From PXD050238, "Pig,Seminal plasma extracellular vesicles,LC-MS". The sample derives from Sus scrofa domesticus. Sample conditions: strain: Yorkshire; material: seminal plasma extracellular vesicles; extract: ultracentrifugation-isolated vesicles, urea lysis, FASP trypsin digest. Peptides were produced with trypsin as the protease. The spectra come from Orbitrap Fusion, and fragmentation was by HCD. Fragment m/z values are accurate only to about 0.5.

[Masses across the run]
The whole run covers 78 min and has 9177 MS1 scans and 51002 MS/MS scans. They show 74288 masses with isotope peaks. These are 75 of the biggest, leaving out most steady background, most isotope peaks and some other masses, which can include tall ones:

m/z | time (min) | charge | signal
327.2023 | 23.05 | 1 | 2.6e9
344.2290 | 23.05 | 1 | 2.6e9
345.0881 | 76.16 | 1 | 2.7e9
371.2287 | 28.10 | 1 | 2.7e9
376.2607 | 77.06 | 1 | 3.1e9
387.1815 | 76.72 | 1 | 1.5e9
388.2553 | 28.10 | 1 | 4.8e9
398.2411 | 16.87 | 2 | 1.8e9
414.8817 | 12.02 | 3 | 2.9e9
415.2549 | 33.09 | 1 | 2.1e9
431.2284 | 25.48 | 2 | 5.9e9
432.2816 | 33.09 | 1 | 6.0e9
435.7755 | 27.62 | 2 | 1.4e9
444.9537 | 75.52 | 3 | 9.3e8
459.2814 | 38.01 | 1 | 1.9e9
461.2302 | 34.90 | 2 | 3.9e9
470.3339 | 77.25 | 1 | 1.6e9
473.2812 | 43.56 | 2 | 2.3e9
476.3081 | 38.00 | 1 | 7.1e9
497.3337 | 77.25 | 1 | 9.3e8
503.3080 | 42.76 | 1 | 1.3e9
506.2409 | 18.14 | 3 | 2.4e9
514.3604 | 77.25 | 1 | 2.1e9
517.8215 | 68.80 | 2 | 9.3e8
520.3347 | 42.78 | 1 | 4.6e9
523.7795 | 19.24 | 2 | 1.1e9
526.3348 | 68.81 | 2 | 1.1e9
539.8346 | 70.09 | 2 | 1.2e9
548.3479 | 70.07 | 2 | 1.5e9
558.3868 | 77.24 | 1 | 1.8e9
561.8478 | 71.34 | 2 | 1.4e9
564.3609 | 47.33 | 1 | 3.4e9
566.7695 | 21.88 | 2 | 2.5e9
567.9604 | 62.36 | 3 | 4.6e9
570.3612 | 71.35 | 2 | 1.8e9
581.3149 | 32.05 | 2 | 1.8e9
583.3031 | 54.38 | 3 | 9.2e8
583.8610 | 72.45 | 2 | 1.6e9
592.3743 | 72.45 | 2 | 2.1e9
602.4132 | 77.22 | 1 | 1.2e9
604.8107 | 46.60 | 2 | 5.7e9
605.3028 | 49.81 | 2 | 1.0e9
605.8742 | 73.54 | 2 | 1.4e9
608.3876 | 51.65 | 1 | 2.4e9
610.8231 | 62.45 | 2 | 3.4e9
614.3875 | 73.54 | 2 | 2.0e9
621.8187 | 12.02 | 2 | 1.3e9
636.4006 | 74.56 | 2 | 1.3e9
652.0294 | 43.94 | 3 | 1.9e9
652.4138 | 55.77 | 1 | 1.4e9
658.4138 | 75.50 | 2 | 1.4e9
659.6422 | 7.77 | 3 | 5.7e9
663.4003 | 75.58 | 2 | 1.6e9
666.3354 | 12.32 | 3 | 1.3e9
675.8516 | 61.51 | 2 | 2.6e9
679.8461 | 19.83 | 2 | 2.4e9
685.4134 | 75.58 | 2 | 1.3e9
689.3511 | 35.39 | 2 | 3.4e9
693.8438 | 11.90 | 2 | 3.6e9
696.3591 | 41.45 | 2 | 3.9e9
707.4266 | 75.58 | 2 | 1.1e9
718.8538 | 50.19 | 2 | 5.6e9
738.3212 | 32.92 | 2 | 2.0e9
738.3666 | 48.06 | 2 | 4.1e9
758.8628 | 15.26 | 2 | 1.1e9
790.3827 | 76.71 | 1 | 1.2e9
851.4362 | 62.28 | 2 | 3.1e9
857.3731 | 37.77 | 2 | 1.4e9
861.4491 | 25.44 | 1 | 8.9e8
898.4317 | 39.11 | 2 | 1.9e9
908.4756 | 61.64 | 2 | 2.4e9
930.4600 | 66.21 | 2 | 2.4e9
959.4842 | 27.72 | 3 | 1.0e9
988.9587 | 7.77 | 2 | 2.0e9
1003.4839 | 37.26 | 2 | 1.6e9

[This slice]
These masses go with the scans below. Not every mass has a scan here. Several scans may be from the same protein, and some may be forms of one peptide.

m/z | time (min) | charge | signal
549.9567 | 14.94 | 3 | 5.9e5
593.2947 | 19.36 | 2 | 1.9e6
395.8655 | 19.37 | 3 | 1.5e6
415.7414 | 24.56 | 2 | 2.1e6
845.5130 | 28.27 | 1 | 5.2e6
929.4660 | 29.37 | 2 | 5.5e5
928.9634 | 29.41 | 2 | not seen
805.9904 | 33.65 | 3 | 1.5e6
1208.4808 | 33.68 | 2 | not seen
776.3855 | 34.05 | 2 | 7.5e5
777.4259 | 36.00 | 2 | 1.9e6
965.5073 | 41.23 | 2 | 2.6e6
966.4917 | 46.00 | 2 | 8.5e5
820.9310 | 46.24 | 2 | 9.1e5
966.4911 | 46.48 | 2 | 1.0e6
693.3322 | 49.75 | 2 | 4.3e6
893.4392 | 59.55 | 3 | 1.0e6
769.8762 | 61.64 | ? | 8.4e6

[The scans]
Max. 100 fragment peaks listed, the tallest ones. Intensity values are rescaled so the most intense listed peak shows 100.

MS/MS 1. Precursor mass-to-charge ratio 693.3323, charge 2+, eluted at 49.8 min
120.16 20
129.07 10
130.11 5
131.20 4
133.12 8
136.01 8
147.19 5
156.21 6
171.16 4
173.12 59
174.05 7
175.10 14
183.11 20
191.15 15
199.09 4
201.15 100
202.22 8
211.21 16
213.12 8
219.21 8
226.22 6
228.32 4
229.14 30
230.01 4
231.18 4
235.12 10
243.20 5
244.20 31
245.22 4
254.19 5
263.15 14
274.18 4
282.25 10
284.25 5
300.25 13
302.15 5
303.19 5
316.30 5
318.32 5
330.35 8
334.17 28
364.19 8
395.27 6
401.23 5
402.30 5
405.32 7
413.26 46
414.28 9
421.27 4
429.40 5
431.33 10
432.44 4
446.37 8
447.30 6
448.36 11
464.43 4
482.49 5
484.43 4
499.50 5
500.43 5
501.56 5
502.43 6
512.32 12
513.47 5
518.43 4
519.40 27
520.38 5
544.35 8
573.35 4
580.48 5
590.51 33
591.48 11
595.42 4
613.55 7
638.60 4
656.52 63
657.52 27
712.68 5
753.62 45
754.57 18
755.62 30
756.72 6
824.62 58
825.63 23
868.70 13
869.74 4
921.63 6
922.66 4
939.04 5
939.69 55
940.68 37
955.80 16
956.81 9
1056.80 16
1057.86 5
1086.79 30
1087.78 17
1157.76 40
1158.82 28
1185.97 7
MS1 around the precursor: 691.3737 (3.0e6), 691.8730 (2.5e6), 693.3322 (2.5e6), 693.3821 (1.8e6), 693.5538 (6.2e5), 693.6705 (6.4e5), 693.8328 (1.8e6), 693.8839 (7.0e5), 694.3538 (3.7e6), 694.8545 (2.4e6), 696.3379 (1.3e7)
Labelled peaks:
immonium F 120.16
y1 175.10
a2 201.15
b2-H2O 211.21
b2 229.14
b3-H2O 282.25
b3 300.25
b4-H2O 429.40
y3-NH3 431.33
y3-NH3 isotope 432.44
y3 448.36
y4-NH3 502.43
y4 519.40
y4 isotope 520.38
b5-H2O 544.35
y5 590.51
y5 isotope 591.48
y6 753.62
y6 isotope 754.57
y7 824.62
y7 isotope 825.63
y8 939.69
y8 isotope 940.68
y9 1086.79
y9 isotope 1087.78
y10 1157.76
y10 isotope 1158.82
Putative IDs:
#1 EVAFDAYAAC[+57.0215]LR 99%
Protein: Acid sphingomyelinase-like phosphodiesterase (A0A480YIE4)

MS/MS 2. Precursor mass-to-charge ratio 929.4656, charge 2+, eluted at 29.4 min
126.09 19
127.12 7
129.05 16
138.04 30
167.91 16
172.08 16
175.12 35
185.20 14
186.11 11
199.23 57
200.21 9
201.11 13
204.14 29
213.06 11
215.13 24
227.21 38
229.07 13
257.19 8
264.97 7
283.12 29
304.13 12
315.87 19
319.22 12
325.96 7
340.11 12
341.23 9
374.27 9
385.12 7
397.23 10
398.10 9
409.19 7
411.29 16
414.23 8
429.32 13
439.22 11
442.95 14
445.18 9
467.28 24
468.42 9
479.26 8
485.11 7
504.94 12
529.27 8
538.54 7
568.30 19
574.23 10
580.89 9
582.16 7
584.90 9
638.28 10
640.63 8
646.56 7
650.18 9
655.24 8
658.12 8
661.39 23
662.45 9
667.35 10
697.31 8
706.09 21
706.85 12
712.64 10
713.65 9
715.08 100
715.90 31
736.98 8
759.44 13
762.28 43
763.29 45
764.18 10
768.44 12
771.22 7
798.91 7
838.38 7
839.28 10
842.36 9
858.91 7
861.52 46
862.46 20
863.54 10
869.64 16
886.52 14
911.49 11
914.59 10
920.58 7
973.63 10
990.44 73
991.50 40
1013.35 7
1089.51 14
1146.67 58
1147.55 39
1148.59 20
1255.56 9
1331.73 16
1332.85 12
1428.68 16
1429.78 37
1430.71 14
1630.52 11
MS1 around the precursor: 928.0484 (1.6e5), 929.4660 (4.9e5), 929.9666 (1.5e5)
Labelled peaks:
y1 175.12
a2 199.23
b2 227.21
y2 304.13
b4-H2O 411.29
b4 429.32
y3 467.28
y3 isotope 468.42
y5 661.39
y5 isotope 662.45
y13^2 715.08
y6 762.28
b8 768.44
y7 861.52
y7 isotope 862.46
y8 990.44
y8 isotope 991.50
y9 1089.51
y10 1146.67
y10 isotope 1147.55
y12 1331.73
y12 isotope 1332.85
y13 1428.68
Putative IDs:
#1 LLSDPGQGVEVTGHYER isolated at M+1 99%
Protein: Inter-alpha-trypsin inhibitor heavy chain H4 (ITIH4, P79263)

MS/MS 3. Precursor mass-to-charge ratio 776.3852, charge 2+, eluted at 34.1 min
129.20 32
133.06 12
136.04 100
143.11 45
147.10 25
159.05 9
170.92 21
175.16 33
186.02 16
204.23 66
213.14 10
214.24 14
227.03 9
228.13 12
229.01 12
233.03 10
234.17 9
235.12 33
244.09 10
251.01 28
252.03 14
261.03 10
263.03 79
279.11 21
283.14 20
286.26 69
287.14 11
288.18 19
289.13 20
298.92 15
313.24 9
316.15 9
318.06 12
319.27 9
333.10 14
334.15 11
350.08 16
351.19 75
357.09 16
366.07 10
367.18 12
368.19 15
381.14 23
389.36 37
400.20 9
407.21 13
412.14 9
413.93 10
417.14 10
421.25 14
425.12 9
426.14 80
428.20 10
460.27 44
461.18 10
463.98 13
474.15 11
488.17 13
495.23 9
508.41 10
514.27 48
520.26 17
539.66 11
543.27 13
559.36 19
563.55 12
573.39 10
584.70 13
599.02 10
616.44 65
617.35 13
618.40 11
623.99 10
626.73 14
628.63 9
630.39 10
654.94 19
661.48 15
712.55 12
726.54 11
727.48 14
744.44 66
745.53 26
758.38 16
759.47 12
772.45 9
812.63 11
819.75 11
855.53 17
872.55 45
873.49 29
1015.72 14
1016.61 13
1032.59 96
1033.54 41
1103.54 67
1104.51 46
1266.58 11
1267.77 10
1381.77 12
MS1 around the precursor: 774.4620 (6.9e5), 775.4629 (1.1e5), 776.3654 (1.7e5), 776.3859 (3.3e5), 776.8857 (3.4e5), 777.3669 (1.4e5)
Labelled peaks:
immonium Y 136.04
a2 143.11
y1 175.16
b3 286.26
y2 288.18
y3 389.36
a4 421.25
y4 460.27
y4 isotope 461.18
b5 520.26
y5 559.36
y6 616.44
y6 isotope 617.35
y7-NH3 727.48
y7 744.44
y7 isotope 745.53
y8-NH3 855.53
y8 872.55
y8 isotope 873.49
y9 1032.59
y9 isotope 1033.54
y10 1103.54
y10 isotope 1104.51
y11 1266.58
y11 isotope 1267.77
y12 1381.77
Putative IDs:
#1 GLDYAC[+57.0215]QQGVATLR 99%
Protein: Bactericidal permeability-increasing protein (BPI, A0A4X1TNT9)

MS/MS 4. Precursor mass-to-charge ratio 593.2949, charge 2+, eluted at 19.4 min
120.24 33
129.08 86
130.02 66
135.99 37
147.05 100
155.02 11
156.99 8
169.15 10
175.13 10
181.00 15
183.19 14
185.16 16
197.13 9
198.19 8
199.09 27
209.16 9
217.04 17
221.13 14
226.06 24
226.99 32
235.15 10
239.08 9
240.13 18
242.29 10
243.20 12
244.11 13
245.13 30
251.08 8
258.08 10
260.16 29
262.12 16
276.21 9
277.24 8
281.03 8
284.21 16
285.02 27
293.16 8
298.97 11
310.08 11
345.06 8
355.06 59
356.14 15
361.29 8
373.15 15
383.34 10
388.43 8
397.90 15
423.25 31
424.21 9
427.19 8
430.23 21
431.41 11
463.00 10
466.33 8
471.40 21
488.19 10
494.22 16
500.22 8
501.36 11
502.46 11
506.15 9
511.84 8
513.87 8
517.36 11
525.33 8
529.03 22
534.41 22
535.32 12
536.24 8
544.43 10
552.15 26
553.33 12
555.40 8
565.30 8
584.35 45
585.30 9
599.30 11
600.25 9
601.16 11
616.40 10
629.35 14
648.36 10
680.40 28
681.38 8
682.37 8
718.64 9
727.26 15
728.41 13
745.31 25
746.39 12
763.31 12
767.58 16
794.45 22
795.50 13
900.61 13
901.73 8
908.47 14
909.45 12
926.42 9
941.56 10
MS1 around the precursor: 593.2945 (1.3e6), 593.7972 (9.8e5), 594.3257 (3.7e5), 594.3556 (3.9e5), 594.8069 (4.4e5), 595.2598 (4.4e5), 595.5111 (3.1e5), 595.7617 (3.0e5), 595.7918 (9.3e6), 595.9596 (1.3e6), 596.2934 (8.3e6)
Labelled peaks:
immonium F 120.24
y1-H2O 129.08
immonium Y 135.99
y1 147.05
a2 217.04
b2-H2O 226.99
y2-NH3 243.20
b2 245.13
y2 260.16
y6^2 397.90
y3 423.25
y3 isotope 424.21
y7^2 471.40
b4-H2O 488.19
b4 506.15
precursor-H2O^2 584.35
y5 680.40
y5 isotope 681.38
b6-H2O 745.31
b6-H2O isotope 746.39
b6 763.31
y6 794.45
y6 isotope 795.50
b7 926.42
y7 941.56
Putative IDs:
#1 EDFNKEYLK 99%
Protein: Acid sphingomyelinase-like phosphodiesterase (A0A480YIE4)

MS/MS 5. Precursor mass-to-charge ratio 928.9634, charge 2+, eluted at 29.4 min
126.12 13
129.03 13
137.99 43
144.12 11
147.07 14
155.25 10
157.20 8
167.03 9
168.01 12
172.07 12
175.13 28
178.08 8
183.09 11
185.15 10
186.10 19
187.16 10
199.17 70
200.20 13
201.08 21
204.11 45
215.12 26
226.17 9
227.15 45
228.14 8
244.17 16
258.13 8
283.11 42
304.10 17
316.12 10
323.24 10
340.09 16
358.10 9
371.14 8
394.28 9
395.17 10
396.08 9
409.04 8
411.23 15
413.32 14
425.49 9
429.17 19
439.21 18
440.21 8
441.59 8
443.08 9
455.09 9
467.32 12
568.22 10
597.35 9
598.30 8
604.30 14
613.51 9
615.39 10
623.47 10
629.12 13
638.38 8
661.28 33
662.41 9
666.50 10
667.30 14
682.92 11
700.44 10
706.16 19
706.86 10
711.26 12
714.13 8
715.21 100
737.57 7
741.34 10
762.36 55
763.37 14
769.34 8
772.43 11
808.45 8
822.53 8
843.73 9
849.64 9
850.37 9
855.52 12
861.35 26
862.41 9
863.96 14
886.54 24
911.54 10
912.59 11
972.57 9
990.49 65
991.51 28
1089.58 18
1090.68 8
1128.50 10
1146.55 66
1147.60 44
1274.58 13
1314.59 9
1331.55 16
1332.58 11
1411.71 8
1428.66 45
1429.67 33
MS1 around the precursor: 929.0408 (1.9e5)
Labelled peaks:
y1 175.13
a2 199.17
b2 227.15
y2 304.10
b4-H2O 411.23
b4 429.17
y3 467.32
y4 604.30
y5 661.28
y5 isotope 662.41
y12^2 666.50
b7 711.26
y13^2 715.21
y6 762.36
y6 isotope 763.37
y14^2 772.43
b9-NH3 850.37
y7 861.35
y7 isotope 862.41
y8 990.49
y8 isotope 991.51
y9 1089.58
y9 isotope 1090.68
y10-H2O 1128.50
y10 1146.55
y10 isotope 1147.60
y11 1274.58
y12-NH3 1314.59
y12 1331.55
y12 isotope 1332.58
y13 1428.66
y13 isotope 1429.67
Putative IDs:
#1 LLSDPGQGVEVTGHYER 99%
Protein: Inter-alpha-trypsin inhibitor heavy chain H4 (ITIH4, P79263)

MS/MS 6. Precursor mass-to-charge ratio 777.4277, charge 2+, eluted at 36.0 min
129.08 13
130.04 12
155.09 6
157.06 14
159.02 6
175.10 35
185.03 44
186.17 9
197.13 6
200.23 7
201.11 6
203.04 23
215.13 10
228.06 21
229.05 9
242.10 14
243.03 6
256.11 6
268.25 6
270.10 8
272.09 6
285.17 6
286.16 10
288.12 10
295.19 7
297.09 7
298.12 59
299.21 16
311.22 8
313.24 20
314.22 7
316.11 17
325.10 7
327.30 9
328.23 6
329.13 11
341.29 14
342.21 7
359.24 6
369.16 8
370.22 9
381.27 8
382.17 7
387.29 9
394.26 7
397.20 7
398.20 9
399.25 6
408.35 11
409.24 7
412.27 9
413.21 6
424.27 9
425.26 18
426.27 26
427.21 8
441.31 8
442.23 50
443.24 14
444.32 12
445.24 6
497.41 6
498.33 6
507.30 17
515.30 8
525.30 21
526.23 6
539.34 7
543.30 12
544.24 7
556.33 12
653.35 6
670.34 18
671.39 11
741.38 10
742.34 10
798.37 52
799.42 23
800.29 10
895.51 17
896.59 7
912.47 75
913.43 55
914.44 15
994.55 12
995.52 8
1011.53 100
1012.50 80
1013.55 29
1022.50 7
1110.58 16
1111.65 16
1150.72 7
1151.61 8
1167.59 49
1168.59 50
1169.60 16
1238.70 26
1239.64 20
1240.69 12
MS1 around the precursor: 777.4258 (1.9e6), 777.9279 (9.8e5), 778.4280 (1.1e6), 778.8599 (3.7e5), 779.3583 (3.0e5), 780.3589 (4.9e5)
Labelled peaks:
y1-H2O 157.06
y1 or a2 175.10
b2-H2O 185.03
b2 203.04
y2-H2O 270.10
a3 or y2 288.12
b3-H2O 298.12
b3 316.11
a4 359.24
b4-H2O 369.16
b4 387.29
y4-H2O 424.27
y4-NH3 425.26
b5-H2O 426.27
y4 442.23
y4 isotope 443.24
a6 515.30
b6-H2O 525.30
y5-NH3 539.34
b6 543.30
y5 556.33
y6-NH3 653.35
y6 670.34
y7 741.38
y8 798.37
y8 isotope 799.42
y9 912.47
y9 isotope 913.43
y10 1011.53
y10 isotope 1012.50
y11 1110.58
y12 1167.59
y13 1238.70
y13 isotope 1239.64
Putative IDs:
#1 TTLAGVVNGANNPGIR 99%
Protein: Acid sphingomyelinase-like phosphodiesterase (A0A480YIE4)

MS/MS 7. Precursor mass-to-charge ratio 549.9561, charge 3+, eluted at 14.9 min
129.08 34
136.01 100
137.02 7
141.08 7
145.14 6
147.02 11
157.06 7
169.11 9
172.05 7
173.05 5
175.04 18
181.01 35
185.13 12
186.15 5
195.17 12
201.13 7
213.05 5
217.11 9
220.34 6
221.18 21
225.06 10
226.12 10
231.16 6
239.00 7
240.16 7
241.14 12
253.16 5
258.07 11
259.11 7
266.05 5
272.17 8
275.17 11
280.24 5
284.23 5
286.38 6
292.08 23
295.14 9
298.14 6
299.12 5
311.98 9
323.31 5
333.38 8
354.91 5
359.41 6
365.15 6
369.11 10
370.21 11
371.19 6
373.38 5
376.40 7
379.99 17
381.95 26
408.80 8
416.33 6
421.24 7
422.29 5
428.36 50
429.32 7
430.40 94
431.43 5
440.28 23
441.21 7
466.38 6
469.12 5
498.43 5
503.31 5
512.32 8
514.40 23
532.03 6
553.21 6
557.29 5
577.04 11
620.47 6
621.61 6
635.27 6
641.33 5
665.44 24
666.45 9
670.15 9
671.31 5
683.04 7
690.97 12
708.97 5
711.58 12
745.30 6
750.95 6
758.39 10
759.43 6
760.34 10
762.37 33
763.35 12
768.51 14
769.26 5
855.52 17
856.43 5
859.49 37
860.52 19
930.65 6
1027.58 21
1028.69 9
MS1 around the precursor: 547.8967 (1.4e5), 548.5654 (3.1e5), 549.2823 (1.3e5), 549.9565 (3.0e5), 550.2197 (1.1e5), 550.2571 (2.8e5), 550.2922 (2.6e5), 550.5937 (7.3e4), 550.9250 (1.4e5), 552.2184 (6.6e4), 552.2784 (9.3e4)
Labelled peaks:
immonium Y 136.01
y1-H2O 157.06
y1 175.04
y2 272.17
b2 292.08
y6^2 333.38
y7^2 381.95
y8^2 430.40
y4 440.28
y4 isotope 441.21
y10^2 514.40
y6 665.44
y6 isotope 666.45
y7 762.37
y7 isotope 763.35
y8 859.49
y8 isotope 860.52
y9 930.65
y10 1027.58
y10 isotope 1028.69
Putative IDs:
#1 YQEEAPAPPPKPAPR 99%
Protein: Tight junction protein 2 (TJP2, A0A8D1VM81)

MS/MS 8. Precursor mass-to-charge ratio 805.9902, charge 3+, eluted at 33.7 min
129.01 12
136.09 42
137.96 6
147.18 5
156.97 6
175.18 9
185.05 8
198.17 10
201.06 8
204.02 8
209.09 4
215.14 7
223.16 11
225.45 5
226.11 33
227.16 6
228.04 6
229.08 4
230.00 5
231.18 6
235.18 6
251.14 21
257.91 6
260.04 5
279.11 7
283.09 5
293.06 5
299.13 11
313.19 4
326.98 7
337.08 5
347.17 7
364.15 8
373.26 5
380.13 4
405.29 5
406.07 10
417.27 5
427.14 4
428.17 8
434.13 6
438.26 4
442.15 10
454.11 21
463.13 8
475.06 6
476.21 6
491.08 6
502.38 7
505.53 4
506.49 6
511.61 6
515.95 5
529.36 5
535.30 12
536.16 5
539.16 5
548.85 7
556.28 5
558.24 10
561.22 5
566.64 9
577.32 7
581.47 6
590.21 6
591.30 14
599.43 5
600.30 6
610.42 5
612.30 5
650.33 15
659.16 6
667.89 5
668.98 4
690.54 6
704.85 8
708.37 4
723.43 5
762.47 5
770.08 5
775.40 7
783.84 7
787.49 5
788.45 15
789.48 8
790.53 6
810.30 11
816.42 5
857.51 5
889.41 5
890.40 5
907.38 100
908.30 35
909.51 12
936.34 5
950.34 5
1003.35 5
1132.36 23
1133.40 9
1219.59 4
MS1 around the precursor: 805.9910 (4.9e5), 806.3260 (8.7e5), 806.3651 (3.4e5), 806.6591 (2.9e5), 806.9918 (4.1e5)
Labelled peaks:
immonium Y 136.09
y1 175.18
a2 299.13
y3 or y6^2 406.07
b3 442.15
y7^2 454.11
y4 535.30
y4 isotope 536.16
y9^2 566.64
y5 650.33
y6 810.30
y7 907.38
y7 isotope 908.30
y9 1132.36
y9 isotope 1133.40
Putative IDs:
#1 YYDYNSVSYEPQPC[+57.0215]DEAC[+57.0215]R 99%
Protein: Acid sphingomyelinase-like phosphodiesterase (A0A480YIE4)

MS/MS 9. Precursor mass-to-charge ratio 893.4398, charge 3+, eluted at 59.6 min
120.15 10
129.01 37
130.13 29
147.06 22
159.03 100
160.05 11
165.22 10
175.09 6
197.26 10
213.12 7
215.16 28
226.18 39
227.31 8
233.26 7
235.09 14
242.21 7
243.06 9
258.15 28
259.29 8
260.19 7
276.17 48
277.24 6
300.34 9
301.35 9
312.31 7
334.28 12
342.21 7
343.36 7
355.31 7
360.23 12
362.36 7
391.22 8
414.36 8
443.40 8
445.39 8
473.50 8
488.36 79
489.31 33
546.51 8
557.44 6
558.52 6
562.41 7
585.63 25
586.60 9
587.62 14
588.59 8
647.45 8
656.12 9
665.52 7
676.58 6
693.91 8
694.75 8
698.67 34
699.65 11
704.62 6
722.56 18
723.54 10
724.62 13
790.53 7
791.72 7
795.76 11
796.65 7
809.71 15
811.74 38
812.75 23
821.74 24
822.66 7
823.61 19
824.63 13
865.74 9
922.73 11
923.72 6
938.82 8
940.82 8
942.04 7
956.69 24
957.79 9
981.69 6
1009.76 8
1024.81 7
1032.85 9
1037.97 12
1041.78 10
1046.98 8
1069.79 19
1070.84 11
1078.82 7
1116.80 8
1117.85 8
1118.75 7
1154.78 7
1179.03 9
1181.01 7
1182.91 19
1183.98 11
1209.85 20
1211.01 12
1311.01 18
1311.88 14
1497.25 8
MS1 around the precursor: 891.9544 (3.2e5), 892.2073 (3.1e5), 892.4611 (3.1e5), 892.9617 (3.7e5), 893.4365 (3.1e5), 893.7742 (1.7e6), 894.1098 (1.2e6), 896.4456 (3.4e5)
Labelled peaks:
immonium F 120.15
immonium W 159.03
y2 276.17
y4 488.36
y4 isotope 489.31
y5 587.62
y12^2 656.12
b6 694.75
y6 724.62
b7 809.71
y7 or b14^2 821.74
y8 922.73
y8 isotope 923.72
b8-H2O 938.82
b8 956.69
b8 isotope 957.79
y18-H2O^2 1032.85
b18-H2O^2 or y9 1037.97
y18^2 or a9 1041.78
b18^2 1046.98
b9 1069.79
b9 isotope 1070.84
b10 1182.91
b10 isotope 1183.98
y11 1209.85
y11 isotope 1211.01
y12 1311.01
y12 isotope 1311.88
Putative IDs:
#1 EIEPKPDFILWTGDDTPHVPDEK 99%
Protein: Acid sphingomyelinase-like phosphodiesterase (A0A480YIE4)

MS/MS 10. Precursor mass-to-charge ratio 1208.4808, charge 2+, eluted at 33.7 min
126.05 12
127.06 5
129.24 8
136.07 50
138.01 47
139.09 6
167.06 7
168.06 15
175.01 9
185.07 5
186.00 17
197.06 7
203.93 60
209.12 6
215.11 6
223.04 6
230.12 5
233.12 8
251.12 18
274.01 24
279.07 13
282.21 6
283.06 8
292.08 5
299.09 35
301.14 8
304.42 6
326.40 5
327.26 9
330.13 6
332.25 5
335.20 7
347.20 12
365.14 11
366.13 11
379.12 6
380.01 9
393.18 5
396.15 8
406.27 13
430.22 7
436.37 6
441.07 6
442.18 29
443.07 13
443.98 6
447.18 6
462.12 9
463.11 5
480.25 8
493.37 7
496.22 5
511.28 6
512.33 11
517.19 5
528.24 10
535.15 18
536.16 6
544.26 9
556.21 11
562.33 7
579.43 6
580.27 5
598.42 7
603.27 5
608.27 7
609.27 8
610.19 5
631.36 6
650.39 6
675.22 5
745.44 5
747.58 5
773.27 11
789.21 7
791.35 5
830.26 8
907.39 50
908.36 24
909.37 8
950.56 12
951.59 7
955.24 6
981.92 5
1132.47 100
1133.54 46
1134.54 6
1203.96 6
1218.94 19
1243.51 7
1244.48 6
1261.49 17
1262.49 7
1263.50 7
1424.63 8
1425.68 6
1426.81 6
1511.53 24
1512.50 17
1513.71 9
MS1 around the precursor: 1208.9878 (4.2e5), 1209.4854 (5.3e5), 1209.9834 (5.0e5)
The same neutral mass as scan 8, in a different charge state and at about the same time. Shared peaks include that scan's b3, y1, y4, y5, y7 and y9.
Labelled peaks:
y1 175.01
a2 299.09
b2 327.26
y2 335.20
y3 406.27
b3 442.18
y4-H2O 517.19
y4 535.15
y4 isotope 536.16
y10^2 631.36
y5 650.39
b6-NH3 789.21
y7 907.39
y7 isotope 908.36
y9 1132.47
y9 isotope 1133.54
y10-H2O 1243.51
y10 1261.49
y10 isotope 1262.49
y11 1424.63
y11 isotope 1425.68
y12 1511.53
y12 isotope 1512.50
Putative IDs:
#1 YYDYNSVSYEPQPC[+57.0215]DEAC[+57.0215]R 99%
Protein: Acid sphingomyelinase-like phosphodiesterase (A0A480YIE4)

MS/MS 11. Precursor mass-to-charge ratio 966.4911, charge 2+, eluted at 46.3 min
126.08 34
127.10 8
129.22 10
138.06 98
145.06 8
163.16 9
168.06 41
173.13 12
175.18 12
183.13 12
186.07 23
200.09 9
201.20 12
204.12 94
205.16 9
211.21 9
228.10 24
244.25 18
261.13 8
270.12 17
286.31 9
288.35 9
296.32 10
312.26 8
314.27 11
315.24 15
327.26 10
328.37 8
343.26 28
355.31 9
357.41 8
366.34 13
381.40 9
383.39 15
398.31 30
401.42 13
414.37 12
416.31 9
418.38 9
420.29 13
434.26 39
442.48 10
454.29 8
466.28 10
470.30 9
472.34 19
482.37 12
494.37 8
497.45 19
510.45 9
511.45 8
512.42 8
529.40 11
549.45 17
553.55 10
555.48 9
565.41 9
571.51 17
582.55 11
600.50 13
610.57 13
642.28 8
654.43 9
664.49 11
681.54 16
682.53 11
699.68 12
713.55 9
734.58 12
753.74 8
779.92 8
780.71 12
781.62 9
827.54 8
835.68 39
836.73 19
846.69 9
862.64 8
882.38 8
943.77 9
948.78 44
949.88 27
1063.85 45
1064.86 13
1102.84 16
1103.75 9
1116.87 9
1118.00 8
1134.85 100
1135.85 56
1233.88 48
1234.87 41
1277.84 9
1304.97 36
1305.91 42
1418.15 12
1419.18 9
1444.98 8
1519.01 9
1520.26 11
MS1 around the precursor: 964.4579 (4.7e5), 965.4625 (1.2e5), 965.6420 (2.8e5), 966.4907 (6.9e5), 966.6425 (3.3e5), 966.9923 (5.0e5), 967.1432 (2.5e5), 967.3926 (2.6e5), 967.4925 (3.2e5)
Labelled peaks:
y1 175.18
b2-NH3 211.21
b3 343.26
b4 414.37
y4 434.26
b5-H2O 497.45
y5 549.45
a6 600.50
b6-H2O 610.57
b7-H2O 681.54
b7 699.68
y7 734.58
b8-H2O 780.71
y8 835.68
y8 isotope 836.73
y9 948.78
y9 isotope 949.88
y10 1063.85
y10 isotope 1064.86
y11 1134.85
y11 isotope 1135.85
y12 1233.88
y12 isotope 1234.87
y13 1304.97
y14 1418.15
y14 isotope 1419.18
y15 1519.01
Putative IDs:
#1 VQN[+0.9840]ATLAVAN[+0.9840]ITNADSATR 95%
Protein: Stomatin (STOM, A0A4X1UP22)

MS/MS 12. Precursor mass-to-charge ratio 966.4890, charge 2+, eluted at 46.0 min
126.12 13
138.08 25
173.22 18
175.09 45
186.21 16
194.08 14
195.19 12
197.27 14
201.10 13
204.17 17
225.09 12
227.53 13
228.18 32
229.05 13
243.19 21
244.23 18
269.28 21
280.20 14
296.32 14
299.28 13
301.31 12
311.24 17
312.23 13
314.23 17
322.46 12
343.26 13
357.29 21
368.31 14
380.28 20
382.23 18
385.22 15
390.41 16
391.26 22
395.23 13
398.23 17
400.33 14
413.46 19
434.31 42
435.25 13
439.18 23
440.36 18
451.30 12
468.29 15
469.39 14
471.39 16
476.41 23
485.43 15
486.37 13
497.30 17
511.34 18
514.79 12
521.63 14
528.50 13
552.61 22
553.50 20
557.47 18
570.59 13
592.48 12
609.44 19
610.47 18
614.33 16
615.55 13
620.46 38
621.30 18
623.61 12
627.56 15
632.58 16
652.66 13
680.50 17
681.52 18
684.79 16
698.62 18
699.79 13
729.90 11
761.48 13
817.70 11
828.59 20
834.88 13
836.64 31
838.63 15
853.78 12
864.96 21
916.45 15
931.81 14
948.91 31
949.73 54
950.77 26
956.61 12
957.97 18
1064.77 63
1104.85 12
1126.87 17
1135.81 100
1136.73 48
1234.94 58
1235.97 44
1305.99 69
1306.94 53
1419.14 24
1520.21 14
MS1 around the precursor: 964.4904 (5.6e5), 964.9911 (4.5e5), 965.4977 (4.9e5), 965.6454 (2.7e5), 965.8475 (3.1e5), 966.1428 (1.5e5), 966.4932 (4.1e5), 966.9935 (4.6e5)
Labelled peaks:
y1 175.09
b2 228.18
b4 413.46
y4 434.31
y4 isotope 435.25
y6 620.46
y6 isotope 621.30
b6 627.56
b7-H2O 680.50
b7-NH3 681.52
b7 698.62
y8 836.64
y9 949.73
y9 isotope 950.77
precursor-H2O^2 957.97
y10 1064.77
y11 1135.81
y11 isotope 1136.73
y12 1234.94
y12 isotope 1235.97
y13 1305.99
y13 isotope 1306.94
y14 1419.14
y15 1520.21
Putative IDs:
#1 VQNATLAVAN[+0.9840]ITN[+0.9840]ADSATR 98%
Protein: Stomatin (STOM, A0A4X1UP22)

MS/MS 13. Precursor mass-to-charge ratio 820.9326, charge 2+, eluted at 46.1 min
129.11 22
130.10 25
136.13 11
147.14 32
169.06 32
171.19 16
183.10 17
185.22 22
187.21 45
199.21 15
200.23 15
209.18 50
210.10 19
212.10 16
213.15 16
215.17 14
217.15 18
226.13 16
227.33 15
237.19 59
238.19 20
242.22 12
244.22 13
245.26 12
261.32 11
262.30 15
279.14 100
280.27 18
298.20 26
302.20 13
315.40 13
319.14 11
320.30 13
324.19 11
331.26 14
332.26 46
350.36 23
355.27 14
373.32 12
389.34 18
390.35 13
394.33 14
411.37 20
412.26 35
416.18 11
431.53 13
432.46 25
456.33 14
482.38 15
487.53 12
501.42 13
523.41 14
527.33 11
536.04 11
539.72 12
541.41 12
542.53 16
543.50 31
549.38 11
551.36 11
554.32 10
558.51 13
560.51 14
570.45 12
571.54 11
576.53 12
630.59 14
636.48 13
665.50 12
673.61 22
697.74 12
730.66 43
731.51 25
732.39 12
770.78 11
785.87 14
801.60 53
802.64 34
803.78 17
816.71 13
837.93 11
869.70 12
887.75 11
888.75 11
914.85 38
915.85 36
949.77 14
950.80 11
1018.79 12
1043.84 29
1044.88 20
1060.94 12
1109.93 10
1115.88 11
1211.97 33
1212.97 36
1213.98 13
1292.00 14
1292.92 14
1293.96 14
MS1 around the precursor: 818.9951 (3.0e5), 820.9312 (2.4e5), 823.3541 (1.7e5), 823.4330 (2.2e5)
Labelled peaks:
y1 147.14
b2 187.21
y2 262.30
b3-H2O 298.20
b4-H2O 355.27
b4 373.32
b5-H2O 412.26
y4 432.46
b6 527.33
y5-H2O 542.53
y5-NH3 543.50
y5 560.51
a7 570.45
y6 673.61
y7 730.66
y7 isotope 731.51
y8 801.60
y8 isotope 802.64
y9 914.85
y10 1043.84
y10 isotope 1044.88
y12 1211.97
Putative IDs:
#1 VSEGGPAEIAGLQIGDK 99%
Protein: Tax1-binding protein 3 (A0A8D1F938)

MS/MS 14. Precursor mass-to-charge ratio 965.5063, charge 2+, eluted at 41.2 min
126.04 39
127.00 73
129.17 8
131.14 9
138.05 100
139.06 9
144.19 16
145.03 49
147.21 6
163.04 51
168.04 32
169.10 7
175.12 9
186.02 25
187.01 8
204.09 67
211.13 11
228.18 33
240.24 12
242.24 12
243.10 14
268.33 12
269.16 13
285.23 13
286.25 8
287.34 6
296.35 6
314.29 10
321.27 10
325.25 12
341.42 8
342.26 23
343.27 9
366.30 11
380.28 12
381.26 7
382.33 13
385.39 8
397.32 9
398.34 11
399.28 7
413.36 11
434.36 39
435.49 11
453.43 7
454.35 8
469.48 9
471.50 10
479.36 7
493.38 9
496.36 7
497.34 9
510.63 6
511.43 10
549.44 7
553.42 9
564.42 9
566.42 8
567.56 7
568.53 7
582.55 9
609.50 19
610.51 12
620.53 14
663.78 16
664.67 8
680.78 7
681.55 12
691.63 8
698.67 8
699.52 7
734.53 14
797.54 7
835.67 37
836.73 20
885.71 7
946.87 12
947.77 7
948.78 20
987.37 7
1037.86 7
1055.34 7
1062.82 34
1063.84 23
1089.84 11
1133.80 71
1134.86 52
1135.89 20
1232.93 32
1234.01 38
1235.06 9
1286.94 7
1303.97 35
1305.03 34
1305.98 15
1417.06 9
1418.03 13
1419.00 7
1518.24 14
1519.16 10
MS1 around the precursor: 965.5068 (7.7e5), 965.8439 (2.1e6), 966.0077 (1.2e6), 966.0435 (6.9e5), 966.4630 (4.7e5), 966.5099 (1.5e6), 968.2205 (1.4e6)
Compared with scan 12, this peptide measures about 1.97 Da lighter. Recurring here: that scan's b2, b4, b7, y1, y4 and y6.
Labelled peaks:
y1 175.12
b2 228.18
a3 314.29
b3-NH3 325.25
b3 342.26
a4 385.39
b4 413.36
y4 434.36
y4 isotope 435.49
b5-H2O 496.36
b5-NH3 497.34
y5 549.44
b6-H2O 609.50
y6 620.53
b7-H2O 680.78
b7-NH3 681.55
b7 698.67
y7 734.53
b8 797.54
y8 835.67
y8 isotope 836.73
y9 948.78
y10 1062.82
y10 isotope 1063.84
y11 1133.80
y11 isotope 1134.86
y12 1232.93
y13-NH3 1286.94
y13 1303.97
y13 isotope 1305.03
y14 1417.06
y15 1518.24
y15 isotope 1519.16
Putative IDs:
#1 VQNATLAVANITNADSATR 99%
Protein: Stomatin (STOM, A0A4X1UP22)

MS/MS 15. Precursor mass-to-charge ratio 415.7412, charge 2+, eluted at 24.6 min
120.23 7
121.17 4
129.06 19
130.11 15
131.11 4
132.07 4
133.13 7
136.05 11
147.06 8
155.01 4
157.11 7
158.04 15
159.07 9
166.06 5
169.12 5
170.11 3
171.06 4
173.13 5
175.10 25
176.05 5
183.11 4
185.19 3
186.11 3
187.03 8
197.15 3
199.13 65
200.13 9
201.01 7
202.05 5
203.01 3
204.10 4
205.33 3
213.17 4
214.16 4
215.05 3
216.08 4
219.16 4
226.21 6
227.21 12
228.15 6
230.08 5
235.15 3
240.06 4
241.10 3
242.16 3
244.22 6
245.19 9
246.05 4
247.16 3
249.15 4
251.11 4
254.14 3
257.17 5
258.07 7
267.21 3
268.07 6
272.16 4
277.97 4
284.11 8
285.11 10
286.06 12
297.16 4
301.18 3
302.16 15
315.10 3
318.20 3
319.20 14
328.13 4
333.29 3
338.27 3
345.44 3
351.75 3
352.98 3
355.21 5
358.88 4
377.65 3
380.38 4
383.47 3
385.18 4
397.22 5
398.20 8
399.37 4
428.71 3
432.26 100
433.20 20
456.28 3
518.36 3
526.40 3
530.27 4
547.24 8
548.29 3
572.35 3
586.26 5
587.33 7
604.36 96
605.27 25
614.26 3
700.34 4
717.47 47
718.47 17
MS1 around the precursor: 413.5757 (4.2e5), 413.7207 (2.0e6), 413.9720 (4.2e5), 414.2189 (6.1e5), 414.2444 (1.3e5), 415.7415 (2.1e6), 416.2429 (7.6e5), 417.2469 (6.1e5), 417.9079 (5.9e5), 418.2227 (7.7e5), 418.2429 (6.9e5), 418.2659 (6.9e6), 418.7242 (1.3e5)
Labelled peaks:
y1-H2O 157.11
y1-NH3 158.04
y1 175.10
a2 199.13
b2 227.21
y2-NH3 245.19
b3 284.11
y3-H2O 301.18
y3-NH3 302.16
y3 319.20
y4 432.26
y4 isotope 433.20
y5 547.24
y5 isotope 548.29
y6-NH3 587.33
y6 604.36
y6 isotope 605.27
y7 717.47
y7 isotope 718.47
Putative IDs:
#1 ILGDLGSR 99%
Protein: Inter-alpha-trypsin inhibitor heavy chain H4 (ITIH4, P79263)

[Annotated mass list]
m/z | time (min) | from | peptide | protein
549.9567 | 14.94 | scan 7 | YQEEAPAPPPKPAPR | TJP2
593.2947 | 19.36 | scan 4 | EDFNKEYLK | Acid sphingomyelinase-like phosphodiesterase (A0A480YIE4)
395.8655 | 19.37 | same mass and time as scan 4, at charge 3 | EDFNKEYLK | Acid sphingomyelinase-like phosphodiesterase (A0A480YIE4)
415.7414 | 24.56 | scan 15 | ILGDLGSR | ITIH4
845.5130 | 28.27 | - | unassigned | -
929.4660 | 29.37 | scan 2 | LLSDPGQGVEVTGHYER isolated at M+1 | ITIH4
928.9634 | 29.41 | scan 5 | LLSDPGQGVEVTGHYER | ITIH4
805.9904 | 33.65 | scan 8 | YYDYNSVSYEPQPC[+57.0215]DEAC[+57.0215]R | Acid sphingomyelinase-like phosphodiesterase (A0A480YIE4)
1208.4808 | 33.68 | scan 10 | YYDYNSVSYEPQPC[+57.0215]DEAC[+57.0215]R | Acid sphingomyelinase-like phosphodiesterase (A0A480YIE4)
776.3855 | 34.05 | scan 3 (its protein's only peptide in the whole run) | GLDYAC[+57.0215]QQGVATLR | BPI (rests on one peptide)
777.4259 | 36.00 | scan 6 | TTLAGVVNGANNPGIR | Acid sphingomyelinase-like phosphodiesterase (A0A480YIE4)
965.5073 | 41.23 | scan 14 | VQNATLAVANITNADSATR | STOM
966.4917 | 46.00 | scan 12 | VQNATLAVAN[+0.9840]ITN[+0.9840]ADSATR | STOM
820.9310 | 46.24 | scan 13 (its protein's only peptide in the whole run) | VSEGGPAEIAGLQIGDK | Tax1-binding protein 3 (A0A8D1F938) (rests on one peptide)
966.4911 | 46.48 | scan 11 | VQN[+0.9840]ATLAVAN[+0.9840]ITNADSATR | STOM
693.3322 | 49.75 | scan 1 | EVAFDAYAAC[+57.0215]LR | Acid sphingomyelinase-like phosphodiesterase (A0A480YIE4)
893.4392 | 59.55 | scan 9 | EIEPKPDFILWTGDDTPHVPDEK | Acid sphingomyelinase-like phosphodiesterase (A0A480YIE4)
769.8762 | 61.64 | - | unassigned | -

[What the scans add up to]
- Scans 1, 4, 6, 8, 9 and 10: 5 peptides of Acid sphingomyelinase-like phosphodiesterase (A0A480YIE4). These scans cover residues 96-118, 269-277, 324-339, 408-426 and 435-446 of its 473 residues.
- Scans 2, 5 and 15: 2 peptides of Inter-alpha-trypsin inhibitor heavy chain H4 (ITIH4, P79263). These scans cover residues 298-305 and 750-766 of its 921 residues.